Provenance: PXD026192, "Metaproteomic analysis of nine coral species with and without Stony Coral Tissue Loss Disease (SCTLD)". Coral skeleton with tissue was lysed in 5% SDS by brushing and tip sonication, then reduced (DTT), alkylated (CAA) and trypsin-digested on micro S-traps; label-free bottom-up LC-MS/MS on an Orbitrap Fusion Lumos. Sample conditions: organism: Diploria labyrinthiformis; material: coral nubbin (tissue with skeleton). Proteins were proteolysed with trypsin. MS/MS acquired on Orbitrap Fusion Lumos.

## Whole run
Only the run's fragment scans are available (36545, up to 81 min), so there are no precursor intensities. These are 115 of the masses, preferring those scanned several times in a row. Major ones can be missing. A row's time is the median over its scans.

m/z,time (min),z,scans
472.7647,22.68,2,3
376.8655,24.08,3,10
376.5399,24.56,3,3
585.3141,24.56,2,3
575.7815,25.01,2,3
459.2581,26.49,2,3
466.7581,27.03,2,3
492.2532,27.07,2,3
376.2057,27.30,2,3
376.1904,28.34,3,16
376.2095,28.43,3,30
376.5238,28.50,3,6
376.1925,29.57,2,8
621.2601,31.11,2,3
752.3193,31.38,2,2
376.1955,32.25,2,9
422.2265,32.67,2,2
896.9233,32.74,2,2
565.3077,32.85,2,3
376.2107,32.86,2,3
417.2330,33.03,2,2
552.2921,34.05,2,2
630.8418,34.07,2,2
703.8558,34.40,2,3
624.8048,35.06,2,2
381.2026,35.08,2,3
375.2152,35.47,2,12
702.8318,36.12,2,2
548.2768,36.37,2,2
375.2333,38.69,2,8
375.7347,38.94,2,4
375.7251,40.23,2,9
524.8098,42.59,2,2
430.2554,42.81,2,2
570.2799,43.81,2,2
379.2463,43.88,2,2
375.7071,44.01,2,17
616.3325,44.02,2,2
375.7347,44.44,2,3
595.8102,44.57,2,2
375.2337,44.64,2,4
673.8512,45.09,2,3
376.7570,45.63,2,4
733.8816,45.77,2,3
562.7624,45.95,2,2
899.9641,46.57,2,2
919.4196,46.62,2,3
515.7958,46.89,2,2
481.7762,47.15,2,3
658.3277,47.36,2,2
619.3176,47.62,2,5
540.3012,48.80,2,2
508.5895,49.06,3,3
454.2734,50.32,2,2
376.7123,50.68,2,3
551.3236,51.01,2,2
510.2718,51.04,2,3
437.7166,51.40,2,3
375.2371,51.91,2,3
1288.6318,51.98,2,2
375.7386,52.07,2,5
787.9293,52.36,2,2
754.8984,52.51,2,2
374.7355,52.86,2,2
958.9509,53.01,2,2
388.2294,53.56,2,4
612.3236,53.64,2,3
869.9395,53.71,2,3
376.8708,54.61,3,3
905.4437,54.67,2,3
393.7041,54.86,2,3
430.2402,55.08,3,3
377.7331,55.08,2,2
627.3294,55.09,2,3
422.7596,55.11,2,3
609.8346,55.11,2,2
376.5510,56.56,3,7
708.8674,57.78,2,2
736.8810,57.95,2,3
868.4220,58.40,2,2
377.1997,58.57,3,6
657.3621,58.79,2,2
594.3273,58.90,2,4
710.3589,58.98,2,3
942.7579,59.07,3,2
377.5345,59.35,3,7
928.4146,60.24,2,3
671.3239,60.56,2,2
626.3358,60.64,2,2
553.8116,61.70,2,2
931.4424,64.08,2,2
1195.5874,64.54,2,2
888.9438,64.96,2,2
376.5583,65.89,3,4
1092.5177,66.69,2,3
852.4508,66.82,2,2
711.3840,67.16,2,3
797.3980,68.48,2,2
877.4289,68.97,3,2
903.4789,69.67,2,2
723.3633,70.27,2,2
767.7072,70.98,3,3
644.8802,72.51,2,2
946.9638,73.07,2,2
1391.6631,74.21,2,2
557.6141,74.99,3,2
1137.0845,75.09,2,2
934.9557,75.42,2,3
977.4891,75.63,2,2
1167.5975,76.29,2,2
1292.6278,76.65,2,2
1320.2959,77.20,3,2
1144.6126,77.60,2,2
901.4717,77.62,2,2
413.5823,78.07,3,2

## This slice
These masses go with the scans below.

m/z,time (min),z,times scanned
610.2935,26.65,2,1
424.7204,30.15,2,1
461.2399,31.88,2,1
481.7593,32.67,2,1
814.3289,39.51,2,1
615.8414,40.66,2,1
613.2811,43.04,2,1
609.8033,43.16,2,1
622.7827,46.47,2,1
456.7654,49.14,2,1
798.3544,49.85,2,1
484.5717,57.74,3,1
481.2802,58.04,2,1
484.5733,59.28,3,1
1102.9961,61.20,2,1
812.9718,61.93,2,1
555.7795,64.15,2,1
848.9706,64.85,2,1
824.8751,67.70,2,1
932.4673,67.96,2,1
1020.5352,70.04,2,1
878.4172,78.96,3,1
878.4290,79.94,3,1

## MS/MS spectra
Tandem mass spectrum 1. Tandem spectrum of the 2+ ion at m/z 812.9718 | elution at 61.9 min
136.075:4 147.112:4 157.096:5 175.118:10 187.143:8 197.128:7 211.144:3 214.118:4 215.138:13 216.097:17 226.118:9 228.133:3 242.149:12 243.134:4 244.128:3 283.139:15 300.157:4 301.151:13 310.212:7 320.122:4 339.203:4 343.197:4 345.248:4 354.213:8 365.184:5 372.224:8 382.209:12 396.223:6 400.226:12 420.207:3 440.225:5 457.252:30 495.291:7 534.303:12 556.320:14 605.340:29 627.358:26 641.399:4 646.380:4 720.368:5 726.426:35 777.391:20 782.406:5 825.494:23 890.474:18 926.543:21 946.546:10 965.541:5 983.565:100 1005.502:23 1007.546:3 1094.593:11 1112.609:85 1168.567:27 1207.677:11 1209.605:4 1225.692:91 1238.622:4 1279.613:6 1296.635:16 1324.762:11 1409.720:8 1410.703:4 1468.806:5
Best match: unknown

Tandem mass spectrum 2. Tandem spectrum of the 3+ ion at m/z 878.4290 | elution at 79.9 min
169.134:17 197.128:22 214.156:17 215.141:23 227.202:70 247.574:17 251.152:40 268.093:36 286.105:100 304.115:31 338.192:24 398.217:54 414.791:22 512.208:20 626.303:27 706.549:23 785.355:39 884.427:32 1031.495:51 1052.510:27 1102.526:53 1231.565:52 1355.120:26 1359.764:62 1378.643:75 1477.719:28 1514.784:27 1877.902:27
Best match: DSTLNPVWNEVFEAFVDNSHGQK
Certainty: 90%
Annotated peaks: int(PV-CO) = 169.13; int(PV) = 197.13; int(TL) = 215.14; b3-H2O = 286.11; b3 = 304.12; y7 = 785.36; y8 = 884.43; y9 = 1031.50; y10 = 1102.53; y11 = 1231.57; y12 = 1378.64; y13 = 1477.72

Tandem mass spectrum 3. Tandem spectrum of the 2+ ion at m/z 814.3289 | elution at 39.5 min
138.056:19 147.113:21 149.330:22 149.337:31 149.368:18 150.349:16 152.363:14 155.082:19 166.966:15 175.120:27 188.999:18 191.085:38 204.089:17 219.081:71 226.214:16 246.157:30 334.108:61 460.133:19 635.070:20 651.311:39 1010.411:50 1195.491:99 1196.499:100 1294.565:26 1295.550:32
Best match: M(+15.99)ADVGQDEDFEEAR
Certainty: 99%
Annotated peaks: b2-CH4SO = 155.08; y1 = 175.12; a2 = 191.09; b2 = 219.08; y2 = 246.16; b3 = 334.11; y5 = 651.31; y8 = 1010.41; y10 = 1195.49; y10+i = 1196.50; y11 = 1294.57

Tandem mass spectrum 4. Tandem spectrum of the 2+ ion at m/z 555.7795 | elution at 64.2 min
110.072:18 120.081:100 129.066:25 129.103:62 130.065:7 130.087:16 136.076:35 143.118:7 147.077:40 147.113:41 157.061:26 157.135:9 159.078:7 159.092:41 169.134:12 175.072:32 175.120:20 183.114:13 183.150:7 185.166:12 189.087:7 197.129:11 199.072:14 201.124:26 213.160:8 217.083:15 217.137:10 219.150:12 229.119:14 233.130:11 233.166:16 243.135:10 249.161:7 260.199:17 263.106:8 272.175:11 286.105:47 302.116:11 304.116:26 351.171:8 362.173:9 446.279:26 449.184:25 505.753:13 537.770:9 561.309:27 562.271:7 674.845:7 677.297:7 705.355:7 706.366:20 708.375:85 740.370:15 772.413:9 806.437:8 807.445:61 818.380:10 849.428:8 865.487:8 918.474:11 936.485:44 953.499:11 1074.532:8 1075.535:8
Best match: SSEVFDWIK
Certainty: 99%
Annotated peaks: imm(F) = 120.08; y1-H2O = 129.10; y1-NH3 = 130.09; a2 = 147.08; y1 = 147.11; b2-H2O = 157.06; imm(W) = 159.09; b2 = 175.07; int(SE-CO) = 189.09; int(SE-H2O) = 199.07; int(EV-CO) = 201.12; int(SE) = 217.08; int(EV) = 229.12; y2 = 260.20; int(FD) = 263.11; b3-H2O = 286.11; int(DW) = 302.12; b3 = 304.12; int(VFD) = 362.17; y3 = 446.28; int(FDW) = 449.18; y4 = 561.31; int(FDWI) = 562.27; y5 = 708.38; y6 = 807.45; y7-H2O = 918.47; y7 = 936.49

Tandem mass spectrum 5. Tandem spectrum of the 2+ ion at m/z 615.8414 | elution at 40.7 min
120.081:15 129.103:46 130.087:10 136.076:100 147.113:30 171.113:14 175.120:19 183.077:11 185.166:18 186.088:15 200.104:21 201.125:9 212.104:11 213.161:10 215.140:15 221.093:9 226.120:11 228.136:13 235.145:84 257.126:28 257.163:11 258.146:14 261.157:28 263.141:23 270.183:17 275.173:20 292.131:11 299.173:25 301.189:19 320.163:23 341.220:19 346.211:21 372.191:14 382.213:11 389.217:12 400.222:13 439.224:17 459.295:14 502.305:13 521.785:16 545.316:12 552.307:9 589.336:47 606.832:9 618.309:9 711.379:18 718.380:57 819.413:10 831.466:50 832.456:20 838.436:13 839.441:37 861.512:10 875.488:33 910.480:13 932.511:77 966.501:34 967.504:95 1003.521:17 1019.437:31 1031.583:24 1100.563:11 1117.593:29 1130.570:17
Best match: LGQTLESLQNK
Certainty: 99%
Annotated peaks: y1-H2O = 129.10; y1-NH3 = 130.09; y1 = 147.11; b2 = 171.11; y2 = 261.16; b3 = 299.17; y3-NH3 = 372.19; b4-H2O = 382.21; y3 = 389.22; b4 = 400.22; y4 = 502.31; y9-H2O²⁺ = 521.79; y5 = 589.34; precursor-H2O²⁺ = 606.83; b7-H2O = 711.38; y6 = 718.38; y7 = 831.47; y8 = 932.51; y10-NH3 = 1100.56; y10 = 1117.59

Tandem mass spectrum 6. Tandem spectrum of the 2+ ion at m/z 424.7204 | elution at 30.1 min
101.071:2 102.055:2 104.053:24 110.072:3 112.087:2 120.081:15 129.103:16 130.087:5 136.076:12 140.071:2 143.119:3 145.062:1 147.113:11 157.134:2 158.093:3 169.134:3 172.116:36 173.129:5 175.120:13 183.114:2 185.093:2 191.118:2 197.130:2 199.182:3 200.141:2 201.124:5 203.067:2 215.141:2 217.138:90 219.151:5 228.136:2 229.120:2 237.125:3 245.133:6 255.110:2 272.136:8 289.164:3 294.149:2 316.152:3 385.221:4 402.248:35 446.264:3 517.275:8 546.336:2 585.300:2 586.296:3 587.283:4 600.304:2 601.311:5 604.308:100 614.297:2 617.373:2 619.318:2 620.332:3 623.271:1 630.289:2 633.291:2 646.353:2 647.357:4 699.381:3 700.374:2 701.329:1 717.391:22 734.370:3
Best match: MISDINR
Certainty: 95%
Annotated peaks: imm(M) = 104.05; imm(R-NH3) = 112.09; y1-NH3 = 158.09; int(IS-CO) = 173.13; y1 = 175.12; int(IS-H2O) = 183.11; int(IN-CO) = 200.14; int(IS) = 201.12; int(SD) = 203.07; a2 = 217.14; int(IN) = 228.14; int(DI) = 229.12; b2 = 245.13; y2-NH3 = 272.14; y2 = 289.16; int(ISD) = 316.15; y3-NH3 = 385.22; y3 = 402.25; y4 = 517.28; y5-H2O = 586.30; y5-NH3 = 587.28; y5 = 604.31; y6-H2O = 699.38; y6 = 717.39

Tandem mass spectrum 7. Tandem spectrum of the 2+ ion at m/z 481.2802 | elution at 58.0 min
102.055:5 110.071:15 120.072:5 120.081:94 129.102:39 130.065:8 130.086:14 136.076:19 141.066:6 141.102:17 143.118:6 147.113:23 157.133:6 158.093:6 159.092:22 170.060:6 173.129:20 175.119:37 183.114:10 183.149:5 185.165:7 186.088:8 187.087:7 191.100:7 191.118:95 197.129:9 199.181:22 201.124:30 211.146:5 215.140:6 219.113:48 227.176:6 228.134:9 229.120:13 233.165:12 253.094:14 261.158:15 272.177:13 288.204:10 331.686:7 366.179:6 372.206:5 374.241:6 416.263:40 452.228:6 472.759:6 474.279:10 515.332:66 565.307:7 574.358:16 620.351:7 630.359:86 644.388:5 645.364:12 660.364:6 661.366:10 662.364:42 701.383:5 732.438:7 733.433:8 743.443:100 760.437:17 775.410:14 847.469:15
Best match: LSWSLINK picked at isotope +1
Certainty: 99%
Annotated peaks: y1-H2O = 129.10; y1-NH3 = 130.09; y1 = 147.11; imm(W) = 159.09; a2 = 173.13; b2-H2O = 183.11; b2 = 201.12; y2 = 261.16; y6-NH3²⁺ = 372.21; y3 = 374.24; y5 = 574.36; y6 = 760.44; y7 = 847.47

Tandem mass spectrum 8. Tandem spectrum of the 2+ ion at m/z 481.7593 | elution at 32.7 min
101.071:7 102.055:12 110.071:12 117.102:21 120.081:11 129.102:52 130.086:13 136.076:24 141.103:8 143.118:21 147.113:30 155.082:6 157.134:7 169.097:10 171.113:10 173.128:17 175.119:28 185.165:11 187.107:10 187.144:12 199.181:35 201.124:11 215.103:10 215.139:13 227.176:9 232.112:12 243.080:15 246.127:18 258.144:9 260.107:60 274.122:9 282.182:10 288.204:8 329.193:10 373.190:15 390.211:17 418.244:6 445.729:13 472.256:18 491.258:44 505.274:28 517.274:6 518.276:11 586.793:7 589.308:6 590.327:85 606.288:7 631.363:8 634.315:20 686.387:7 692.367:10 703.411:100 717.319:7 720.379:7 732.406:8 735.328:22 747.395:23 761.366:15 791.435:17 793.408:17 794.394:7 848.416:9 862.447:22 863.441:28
Best match: VC(+57.02)IVTGASR
Certainty: 50%
Not ruled out: VC(+57.02)LVTGASR (prob. 50%)
Annotated peaks (best match): y1 = 175.12; a2 = 232.11; int(VTG) = 258.14; b2 = 260.11; b3 = 373.19; y4 = 390.21; b4 = 472.26; y5 = 491.26; y6 = 590.33; y7-NH3 = 686.39; y7 = 703.41; y8 = 863.44

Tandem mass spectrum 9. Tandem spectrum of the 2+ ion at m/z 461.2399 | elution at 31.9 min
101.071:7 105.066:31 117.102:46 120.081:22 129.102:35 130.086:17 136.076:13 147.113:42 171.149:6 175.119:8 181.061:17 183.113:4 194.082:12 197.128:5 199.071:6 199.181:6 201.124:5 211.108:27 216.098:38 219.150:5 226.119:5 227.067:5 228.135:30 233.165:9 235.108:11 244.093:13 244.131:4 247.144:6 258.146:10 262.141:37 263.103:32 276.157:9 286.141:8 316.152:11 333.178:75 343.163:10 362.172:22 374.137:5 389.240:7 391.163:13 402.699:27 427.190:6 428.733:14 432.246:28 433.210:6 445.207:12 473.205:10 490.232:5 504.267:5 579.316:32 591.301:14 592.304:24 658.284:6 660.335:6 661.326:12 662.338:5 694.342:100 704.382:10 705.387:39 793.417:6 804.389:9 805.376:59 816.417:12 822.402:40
Best match: VQDFVADK
Certainty: 99%
Annotated peaks: imm(Q) = 101.07; imm(F) = 120.08; y1-H2O = 129.10; y1-NH3 = 130.09; y1 = 147.11; b2-NH3 = 211.11; int(QD-CO) = 216.10; int(FV-CO) = 219.15; b2 = 228.14; int(DF-CO) = 235.11; int(QD) = 244.09; y2-H2O = 244.13; int(FV) = 247.14; y2 = 262.14; int(DF) = 263.10; int(VAD) = 286.14; y3-NH3 = 316.15; y3 = 333.18; b3 = 343.16; int(DFV) = 362.17; int(QDF) = 391.16; y7-H2O²⁺ = 402.70; y4 = 432.25; int(DFVA) = 433.21; b4-NH3 = 473.21; b4 = 490.23; y5 = 579.32; b6 = 660.34; y6 = 694.34; y7-H2O = 804.39; y7-NH3 = 805.38; y7 = 822.40

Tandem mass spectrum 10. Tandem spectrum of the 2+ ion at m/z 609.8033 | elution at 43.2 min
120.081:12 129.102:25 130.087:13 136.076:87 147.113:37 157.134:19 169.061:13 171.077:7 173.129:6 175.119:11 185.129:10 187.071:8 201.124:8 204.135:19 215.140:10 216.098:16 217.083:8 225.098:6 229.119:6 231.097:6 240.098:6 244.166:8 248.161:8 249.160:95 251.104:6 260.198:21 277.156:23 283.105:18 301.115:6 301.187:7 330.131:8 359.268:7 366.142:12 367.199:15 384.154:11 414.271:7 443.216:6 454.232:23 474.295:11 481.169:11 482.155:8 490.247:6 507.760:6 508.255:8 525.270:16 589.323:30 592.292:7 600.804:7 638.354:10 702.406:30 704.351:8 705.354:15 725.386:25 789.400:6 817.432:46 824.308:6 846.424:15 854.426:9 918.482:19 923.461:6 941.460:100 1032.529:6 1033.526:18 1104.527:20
Best match: EEIGEDVEGLK picked at isotope +1
Certainty: 75%
Annotated peaks: y1-H2O = 129.10; y1-NH3 = 130.09; y1 = 147.11; a2 = 231.10; y2 = 260.20; y7 = 789.40; y8 = 846.42

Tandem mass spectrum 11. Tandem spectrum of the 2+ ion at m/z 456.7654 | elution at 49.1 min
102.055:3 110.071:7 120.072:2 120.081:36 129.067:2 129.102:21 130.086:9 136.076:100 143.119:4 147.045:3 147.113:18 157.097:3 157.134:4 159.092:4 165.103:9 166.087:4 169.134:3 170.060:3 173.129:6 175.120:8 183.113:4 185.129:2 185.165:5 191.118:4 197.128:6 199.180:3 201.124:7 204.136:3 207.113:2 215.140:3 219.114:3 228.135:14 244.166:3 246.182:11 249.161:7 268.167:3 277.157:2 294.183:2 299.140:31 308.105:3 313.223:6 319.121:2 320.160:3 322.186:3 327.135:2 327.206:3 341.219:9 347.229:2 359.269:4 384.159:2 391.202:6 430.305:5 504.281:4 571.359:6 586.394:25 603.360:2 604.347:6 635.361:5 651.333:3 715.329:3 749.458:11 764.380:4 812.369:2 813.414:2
Best match: YYGVAIVK
Certainty: 99%
Annotated peaks: y1-H2O = 129.10; y1-NH3 = 130.09; imm(Y) = 136.08; y1 = 147.11; int(GV) = 157.10; int(AI-CO) = 157.13; int(AI) = 185.13; int(GVA) = 228.14; y2 = 246.18; a2 = 299.14; int(YGV) = 320.16; b2 = 327.14; int(GVAI) = 341.22; y3 = 359.27; b3 = 384.16; int(YGVA) = 391.20; y4 = 430.31; y6 = 586.39; y7 = 749.46

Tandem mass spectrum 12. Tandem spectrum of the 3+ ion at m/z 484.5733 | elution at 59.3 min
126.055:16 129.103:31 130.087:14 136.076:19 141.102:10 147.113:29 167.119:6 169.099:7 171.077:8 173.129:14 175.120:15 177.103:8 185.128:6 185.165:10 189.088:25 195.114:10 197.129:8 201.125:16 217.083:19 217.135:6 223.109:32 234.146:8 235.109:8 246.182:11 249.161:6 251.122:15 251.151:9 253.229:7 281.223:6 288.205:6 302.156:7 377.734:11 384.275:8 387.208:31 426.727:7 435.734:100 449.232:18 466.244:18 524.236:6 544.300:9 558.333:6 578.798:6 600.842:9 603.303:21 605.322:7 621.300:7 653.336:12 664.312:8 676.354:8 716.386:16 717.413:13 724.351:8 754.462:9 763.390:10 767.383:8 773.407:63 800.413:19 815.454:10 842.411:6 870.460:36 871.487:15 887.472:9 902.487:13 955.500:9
Best match: TSSDSASLVEELGR picked at isotope +1
Certainty: 65%
Not ruled out: TSYDYNTFITVK (prob. 5%)
Annotated peaks (best match): b2-H2O = 171.08; y1 = 175.12; b2 = 189.09; y5²⁺ = 302.16; y5 = 603.30; y7 = 815.45; y8 = 902.49; y9-H2O = 955.50

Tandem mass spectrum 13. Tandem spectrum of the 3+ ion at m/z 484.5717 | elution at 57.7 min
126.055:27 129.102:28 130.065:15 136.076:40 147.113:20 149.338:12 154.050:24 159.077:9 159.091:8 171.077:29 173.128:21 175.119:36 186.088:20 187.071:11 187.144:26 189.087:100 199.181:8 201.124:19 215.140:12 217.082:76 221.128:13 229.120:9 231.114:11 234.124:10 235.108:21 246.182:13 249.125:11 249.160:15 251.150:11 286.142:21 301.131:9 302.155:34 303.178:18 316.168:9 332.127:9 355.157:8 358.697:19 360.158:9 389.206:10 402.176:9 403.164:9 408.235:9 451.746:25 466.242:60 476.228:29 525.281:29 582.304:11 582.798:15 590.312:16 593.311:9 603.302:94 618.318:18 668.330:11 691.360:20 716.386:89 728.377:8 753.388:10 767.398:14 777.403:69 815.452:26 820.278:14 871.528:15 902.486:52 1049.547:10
Best match: unassigned

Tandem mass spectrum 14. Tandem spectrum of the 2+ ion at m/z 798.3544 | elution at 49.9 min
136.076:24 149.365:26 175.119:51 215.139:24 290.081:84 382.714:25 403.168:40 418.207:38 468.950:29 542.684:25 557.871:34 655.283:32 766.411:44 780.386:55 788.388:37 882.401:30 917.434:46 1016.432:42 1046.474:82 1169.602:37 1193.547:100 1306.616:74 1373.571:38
Best match: C(+57.02)ELFEEQ(+0.98)QIGGER
Certainty: 55%
Not ruled out: C(+57.02)ELFEEQQ(+0.98)IGGER (prob. 40%)
Annotated peaks (best match): y1 = 175.12; b2 = 290.08; b3 = 403.17; y4 = 418.21; y7 = 788.39; y8 = 917.43; y9 = 1046.47; y10 = 1193.55; y11 = 1306.62

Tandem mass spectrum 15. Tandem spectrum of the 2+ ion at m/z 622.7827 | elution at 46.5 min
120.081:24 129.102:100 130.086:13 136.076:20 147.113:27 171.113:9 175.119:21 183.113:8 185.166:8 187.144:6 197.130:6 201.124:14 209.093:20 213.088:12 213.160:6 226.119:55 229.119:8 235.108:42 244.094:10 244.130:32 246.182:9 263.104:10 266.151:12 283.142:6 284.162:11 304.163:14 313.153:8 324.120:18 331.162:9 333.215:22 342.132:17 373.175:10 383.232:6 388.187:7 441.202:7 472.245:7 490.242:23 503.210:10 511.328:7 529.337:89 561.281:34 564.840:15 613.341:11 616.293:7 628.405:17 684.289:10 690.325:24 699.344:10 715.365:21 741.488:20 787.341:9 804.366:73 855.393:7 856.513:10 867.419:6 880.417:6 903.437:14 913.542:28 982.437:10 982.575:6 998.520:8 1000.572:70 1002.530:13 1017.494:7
Best match: (-17.03)-QTEVNEAWER
Certainty: 99%
Annotated peaks: y1 = 175.12; b2 = 213.09; y2 = 304.16; b3-H2O = 324.12; b3 = 342.13; b4 = 441.20; y3 = 490.24; y4 = 561.28; b6 = 684.29; y5 = 690.33; y6-NH3 = 787.34; y6 = 804.37; y7 = 903.44

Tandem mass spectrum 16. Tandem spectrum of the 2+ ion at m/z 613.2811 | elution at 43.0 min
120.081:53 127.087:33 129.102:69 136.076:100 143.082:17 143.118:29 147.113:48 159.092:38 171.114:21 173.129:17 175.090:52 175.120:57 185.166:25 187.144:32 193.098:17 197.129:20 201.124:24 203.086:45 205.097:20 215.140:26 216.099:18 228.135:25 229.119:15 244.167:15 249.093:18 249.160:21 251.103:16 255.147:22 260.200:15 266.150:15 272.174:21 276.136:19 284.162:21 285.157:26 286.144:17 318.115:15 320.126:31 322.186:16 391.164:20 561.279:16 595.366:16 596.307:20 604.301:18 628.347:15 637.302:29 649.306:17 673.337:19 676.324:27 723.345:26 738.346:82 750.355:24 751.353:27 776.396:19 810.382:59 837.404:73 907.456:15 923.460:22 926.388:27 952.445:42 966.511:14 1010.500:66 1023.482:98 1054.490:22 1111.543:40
Best match: AMADVTGEEFR
Certainty: 99%
Annotated peaks: imm(F) = 120.08; a2 = 175.09; y1 = 175.12; b2 = 203.09; int(MAD) = 318.12; y2 = 322.19; y5 = 637.30; y6 = 738.35; y7 = 837.40; y8 = 952.45; y9 = 1023.48

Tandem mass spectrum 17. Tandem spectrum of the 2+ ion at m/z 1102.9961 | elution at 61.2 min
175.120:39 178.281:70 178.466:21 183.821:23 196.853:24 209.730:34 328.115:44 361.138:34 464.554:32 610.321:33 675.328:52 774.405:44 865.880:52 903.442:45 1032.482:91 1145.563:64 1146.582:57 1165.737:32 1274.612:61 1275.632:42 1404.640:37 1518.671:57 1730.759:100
Best match: LSGTDPDDEELEEVEELER picked at isotope +1
Certainty: 99%
Annotated peaks: y1 = 175.12; int(DPD) = 328.12; y5 = 675.33; y6 = 774.41; y14²⁺ = 865.88; y7 = 903.44; y8 = 1032.48; y9 = 1145.56; y10 = 1274.61; y12 = 1518.67; y14 = 1730.76

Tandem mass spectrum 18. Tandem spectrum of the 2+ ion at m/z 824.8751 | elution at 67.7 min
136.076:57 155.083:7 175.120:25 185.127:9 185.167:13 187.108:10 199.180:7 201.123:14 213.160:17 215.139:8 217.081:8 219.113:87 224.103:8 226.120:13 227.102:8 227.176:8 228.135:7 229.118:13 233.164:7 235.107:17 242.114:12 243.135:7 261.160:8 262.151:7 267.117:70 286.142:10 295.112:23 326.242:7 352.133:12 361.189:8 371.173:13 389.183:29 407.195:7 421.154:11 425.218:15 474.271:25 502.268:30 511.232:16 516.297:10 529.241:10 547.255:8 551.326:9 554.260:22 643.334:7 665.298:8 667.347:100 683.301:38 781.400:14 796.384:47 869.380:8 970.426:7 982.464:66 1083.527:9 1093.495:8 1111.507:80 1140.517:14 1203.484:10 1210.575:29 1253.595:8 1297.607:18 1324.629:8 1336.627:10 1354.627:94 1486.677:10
Best match: YMGSVEWIEEYSR
Certainty: 99%
Annotated peaks: imm(Y) = 136.08; y1 = 175.12; int(SV) = 187.11; int(VE-CO) = 201.12; int(IE-CO) = 215.14; int(VE) = 229.12; int(IE) = 243.14; y2 = 262.15; a2 = 267.12; b2 = 295.11; b3 = 352.13; b4-H2O = 421.15; y3 = 425.22; y8-H2O²⁺ = 547.26; y4 = 554.26; y5 = 683.30; y6 = 796.38; y7 = 982.46; y8-H2O = 1093.50; y8 = 1111.51; y9 = 1210.58; y10 = 1297.61; y11-H2O = 1336.63; y11 = 1354.63

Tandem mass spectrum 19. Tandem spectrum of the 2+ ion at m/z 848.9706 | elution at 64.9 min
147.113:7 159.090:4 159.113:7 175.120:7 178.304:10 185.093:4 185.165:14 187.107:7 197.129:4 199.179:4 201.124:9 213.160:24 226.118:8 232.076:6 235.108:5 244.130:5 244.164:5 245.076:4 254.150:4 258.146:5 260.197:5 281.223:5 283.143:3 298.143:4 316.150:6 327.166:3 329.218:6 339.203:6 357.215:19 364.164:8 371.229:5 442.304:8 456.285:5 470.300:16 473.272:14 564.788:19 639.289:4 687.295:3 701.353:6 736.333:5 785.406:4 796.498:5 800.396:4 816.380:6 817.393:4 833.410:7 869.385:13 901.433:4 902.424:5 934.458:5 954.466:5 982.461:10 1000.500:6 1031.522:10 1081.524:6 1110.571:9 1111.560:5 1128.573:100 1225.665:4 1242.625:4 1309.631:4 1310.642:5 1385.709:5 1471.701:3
Best match: VLVSGLPPTGSWQDLK
Certainty: 99%
Annotated peaks: y1 = 147.11; imm(W) = 159.09; int(VS-CO) = 159.11; a2 = 185.17; int(VS) = 187.11; b2 = 213.16; int(VSG-H2O) = 226.12; int(VSG) = 244.13; int(SGL) = 258.15; y2 = 260.20; y3-H2O = 357.22; b5 = 456.29; y10²⁺ = 564.79; y7-NH3 = 816.38; y7 = 833.41; y8 = 934.46; y9 = 1031.52; y10-H2O = 1110.57; y10-NH3 = 1111.56; y10 = 1128.57; y13 = 1385.71

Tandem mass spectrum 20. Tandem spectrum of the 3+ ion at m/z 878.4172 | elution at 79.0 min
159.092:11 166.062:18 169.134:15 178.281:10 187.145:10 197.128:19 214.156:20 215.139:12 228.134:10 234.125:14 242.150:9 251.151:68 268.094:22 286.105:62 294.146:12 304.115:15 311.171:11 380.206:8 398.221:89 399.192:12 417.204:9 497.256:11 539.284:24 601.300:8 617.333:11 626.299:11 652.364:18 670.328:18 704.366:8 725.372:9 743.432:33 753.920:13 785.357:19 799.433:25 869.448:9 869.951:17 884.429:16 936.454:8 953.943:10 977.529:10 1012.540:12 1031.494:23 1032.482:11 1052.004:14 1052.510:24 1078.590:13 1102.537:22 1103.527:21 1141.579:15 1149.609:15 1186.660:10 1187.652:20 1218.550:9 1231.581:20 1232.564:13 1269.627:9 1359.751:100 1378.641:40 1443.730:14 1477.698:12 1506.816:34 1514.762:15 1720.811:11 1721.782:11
Same precursor as scan 2. The peaks in common include scan 2's b3, y7, y8, y9, y10, y11, y12 and y13.
Best match: DSTLNPVWNEVFEAFVDNSHGQK
Certainty: 99%
Annotated peaks: imm(W) = 159.09; b3-H2O = 286.11; b3 = 304.12; int(NPV) = 311.17; b4-H2O = 399.19; b4 = 417.20; int(NPVW) = 497.26; int(PVWNE) = 626.30; y6 = 670.33; y7 = 785.36; y8 = 884.43; y16²⁺ = 953.94; y9 = 1031.49; y18²⁺ = 1052.00; y18²⁺+i = 1052.51; y10 = 1102.54; y11 = 1231.58; y12 = 1378.64; y13 = 1477.70; y15 = 1720.81

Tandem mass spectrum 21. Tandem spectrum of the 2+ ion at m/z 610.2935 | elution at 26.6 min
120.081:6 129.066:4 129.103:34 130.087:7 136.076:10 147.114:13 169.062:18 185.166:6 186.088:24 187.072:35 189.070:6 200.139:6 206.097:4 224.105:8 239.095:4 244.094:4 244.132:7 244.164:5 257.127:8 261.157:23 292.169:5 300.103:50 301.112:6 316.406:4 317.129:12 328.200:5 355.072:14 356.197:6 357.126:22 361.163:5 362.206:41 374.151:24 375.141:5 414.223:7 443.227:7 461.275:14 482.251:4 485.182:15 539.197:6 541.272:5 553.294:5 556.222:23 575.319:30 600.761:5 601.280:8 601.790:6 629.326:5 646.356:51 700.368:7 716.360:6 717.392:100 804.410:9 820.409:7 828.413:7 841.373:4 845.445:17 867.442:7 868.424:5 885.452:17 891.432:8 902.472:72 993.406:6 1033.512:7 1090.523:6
Best match: EGMGQAANVTNK
Certainty: 99%
Annotated peaks: y1-H2O = 129.10; y1-NH3 = 130.09; y1 = 147.11; b2-H2O = 169.06; int(GQ) = 186.09; b2 = 187.07; int(GM) = 189.07; y2-NH3 = 244.13; int(GQA) = 257.13; y2 = 261.16; b3-H2O = 300.10; int(MGQ) = 317.13; int(AANV) = 356.20; b4-H2O = 357.13; y3 = 362.21; int(GMGQ) = 374.15; y8-H2O²⁺ = 414.22; y9-NH3²⁺ = 443.23; y4 = 461.28; b5-H2O = 485.18; b6-H2O = 556.22; y5 = 575.32; precursor-H2O²⁺ = 601.28; y6-NH3 = 629.33; y6 = 646.36; y7-NH3 = 700.37; y7 = 717.39; y8 = 845.45; y9-NH3 = 885.45; y9 = 902.47; y10 = 1033.51

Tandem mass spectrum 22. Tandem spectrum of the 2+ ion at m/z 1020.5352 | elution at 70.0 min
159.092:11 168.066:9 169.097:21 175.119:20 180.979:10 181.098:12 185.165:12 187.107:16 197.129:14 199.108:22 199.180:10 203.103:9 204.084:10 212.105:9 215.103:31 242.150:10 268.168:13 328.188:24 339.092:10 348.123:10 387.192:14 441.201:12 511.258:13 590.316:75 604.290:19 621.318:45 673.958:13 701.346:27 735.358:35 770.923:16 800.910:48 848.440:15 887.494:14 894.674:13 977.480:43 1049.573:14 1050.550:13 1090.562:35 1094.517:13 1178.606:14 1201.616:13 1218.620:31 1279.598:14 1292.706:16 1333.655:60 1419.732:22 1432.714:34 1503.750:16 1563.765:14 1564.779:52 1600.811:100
Best match: AGLPTPAVN(+0.98)QIELNPYWR
Certainty: 99%
Annotated peaks: imm(W) = 159.09; int(PA) = 169.10; y1 = 175.12; int(PT-H2O) = 181.10; int(VN(+0.98)-CO) = 187.11; int(PT) = 199.11; int(VN(+0.98)) = 215.10; b3 = 242.15; int(GLP) = 268.17; y4-NH3 = 604.29; y4 = 621.32; y5 = 735.36; y13²⁺ = 800.91; y6 = 848.44; y7 = 977.48; y8 = 1090.56; y9-NH3 = 1201.62; y9 = 1218.62; y10 = 1333.66; b14 = 1419.73; y11 = 1432.71; y12 = 1503.75; y13 = 1600.81

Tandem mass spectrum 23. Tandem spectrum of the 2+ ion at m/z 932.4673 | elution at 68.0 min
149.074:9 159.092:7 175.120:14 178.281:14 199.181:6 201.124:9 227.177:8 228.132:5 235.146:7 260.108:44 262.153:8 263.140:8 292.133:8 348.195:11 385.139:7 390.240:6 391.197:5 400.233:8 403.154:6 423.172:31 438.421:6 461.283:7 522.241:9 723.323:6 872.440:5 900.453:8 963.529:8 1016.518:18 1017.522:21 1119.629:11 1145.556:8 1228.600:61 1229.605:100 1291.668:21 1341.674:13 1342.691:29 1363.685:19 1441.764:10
Best match: MQYVLPDGSMLEVGPAR picked at isotope +1
Certainty: 90%
Annotated peaks: y1 = 175.12; b2 = 260.11; int(QYV) = 391.20; y4 = 400.23; b3 = 423.17; b4 = 522.24; y10 = 1016.52; y10+i = 1017.52; y12 = 1228.60; y12+i = 1229.61

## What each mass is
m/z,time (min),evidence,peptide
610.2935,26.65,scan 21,EGMGQAANVTNK
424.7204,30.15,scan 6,MISDINR
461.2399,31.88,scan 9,VQDFVADK
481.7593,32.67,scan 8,VC(+57.02)IVTGASR (I or L uncertain)
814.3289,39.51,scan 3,M(+15.99)ADVGQDEDFEEAR
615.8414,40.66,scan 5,LGQTLESLQNK
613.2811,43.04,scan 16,AMADVTGEEFR
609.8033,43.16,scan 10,EEIGEDVEGLK picked at isotope +1 (uncertain)
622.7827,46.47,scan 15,(-17.03)-QTEVNEAWER
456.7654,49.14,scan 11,YYGVAIVK
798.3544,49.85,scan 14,C(+57.02)ELFEEQ(+0.98)QIGGER (site uncertain)
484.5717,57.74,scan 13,unassigned
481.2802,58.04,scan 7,LSWSLINK picked at isotope +1
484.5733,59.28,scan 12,TSSDSASLVEELGR picked at isotope +1 (uncertain)
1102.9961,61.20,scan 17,LSGTDPDDEELEEVEELER picked at isotope +1
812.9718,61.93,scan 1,unassigned
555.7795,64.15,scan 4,SSEVFDWIK
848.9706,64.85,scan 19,VLVSGLPPTGSWQDLK
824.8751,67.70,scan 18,YMGSVEWIEEYSR
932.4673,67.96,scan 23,MQYVLPDGSMLEVGPAR picked at isotope +1
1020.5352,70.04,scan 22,AGLPTPAVN(+0.98)QIELNPYWR
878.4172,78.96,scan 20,DSTLNPVWNEVFEAFVDNSHGQK
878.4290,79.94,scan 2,DSTLNPVWNEVFEAFVDNSHGQK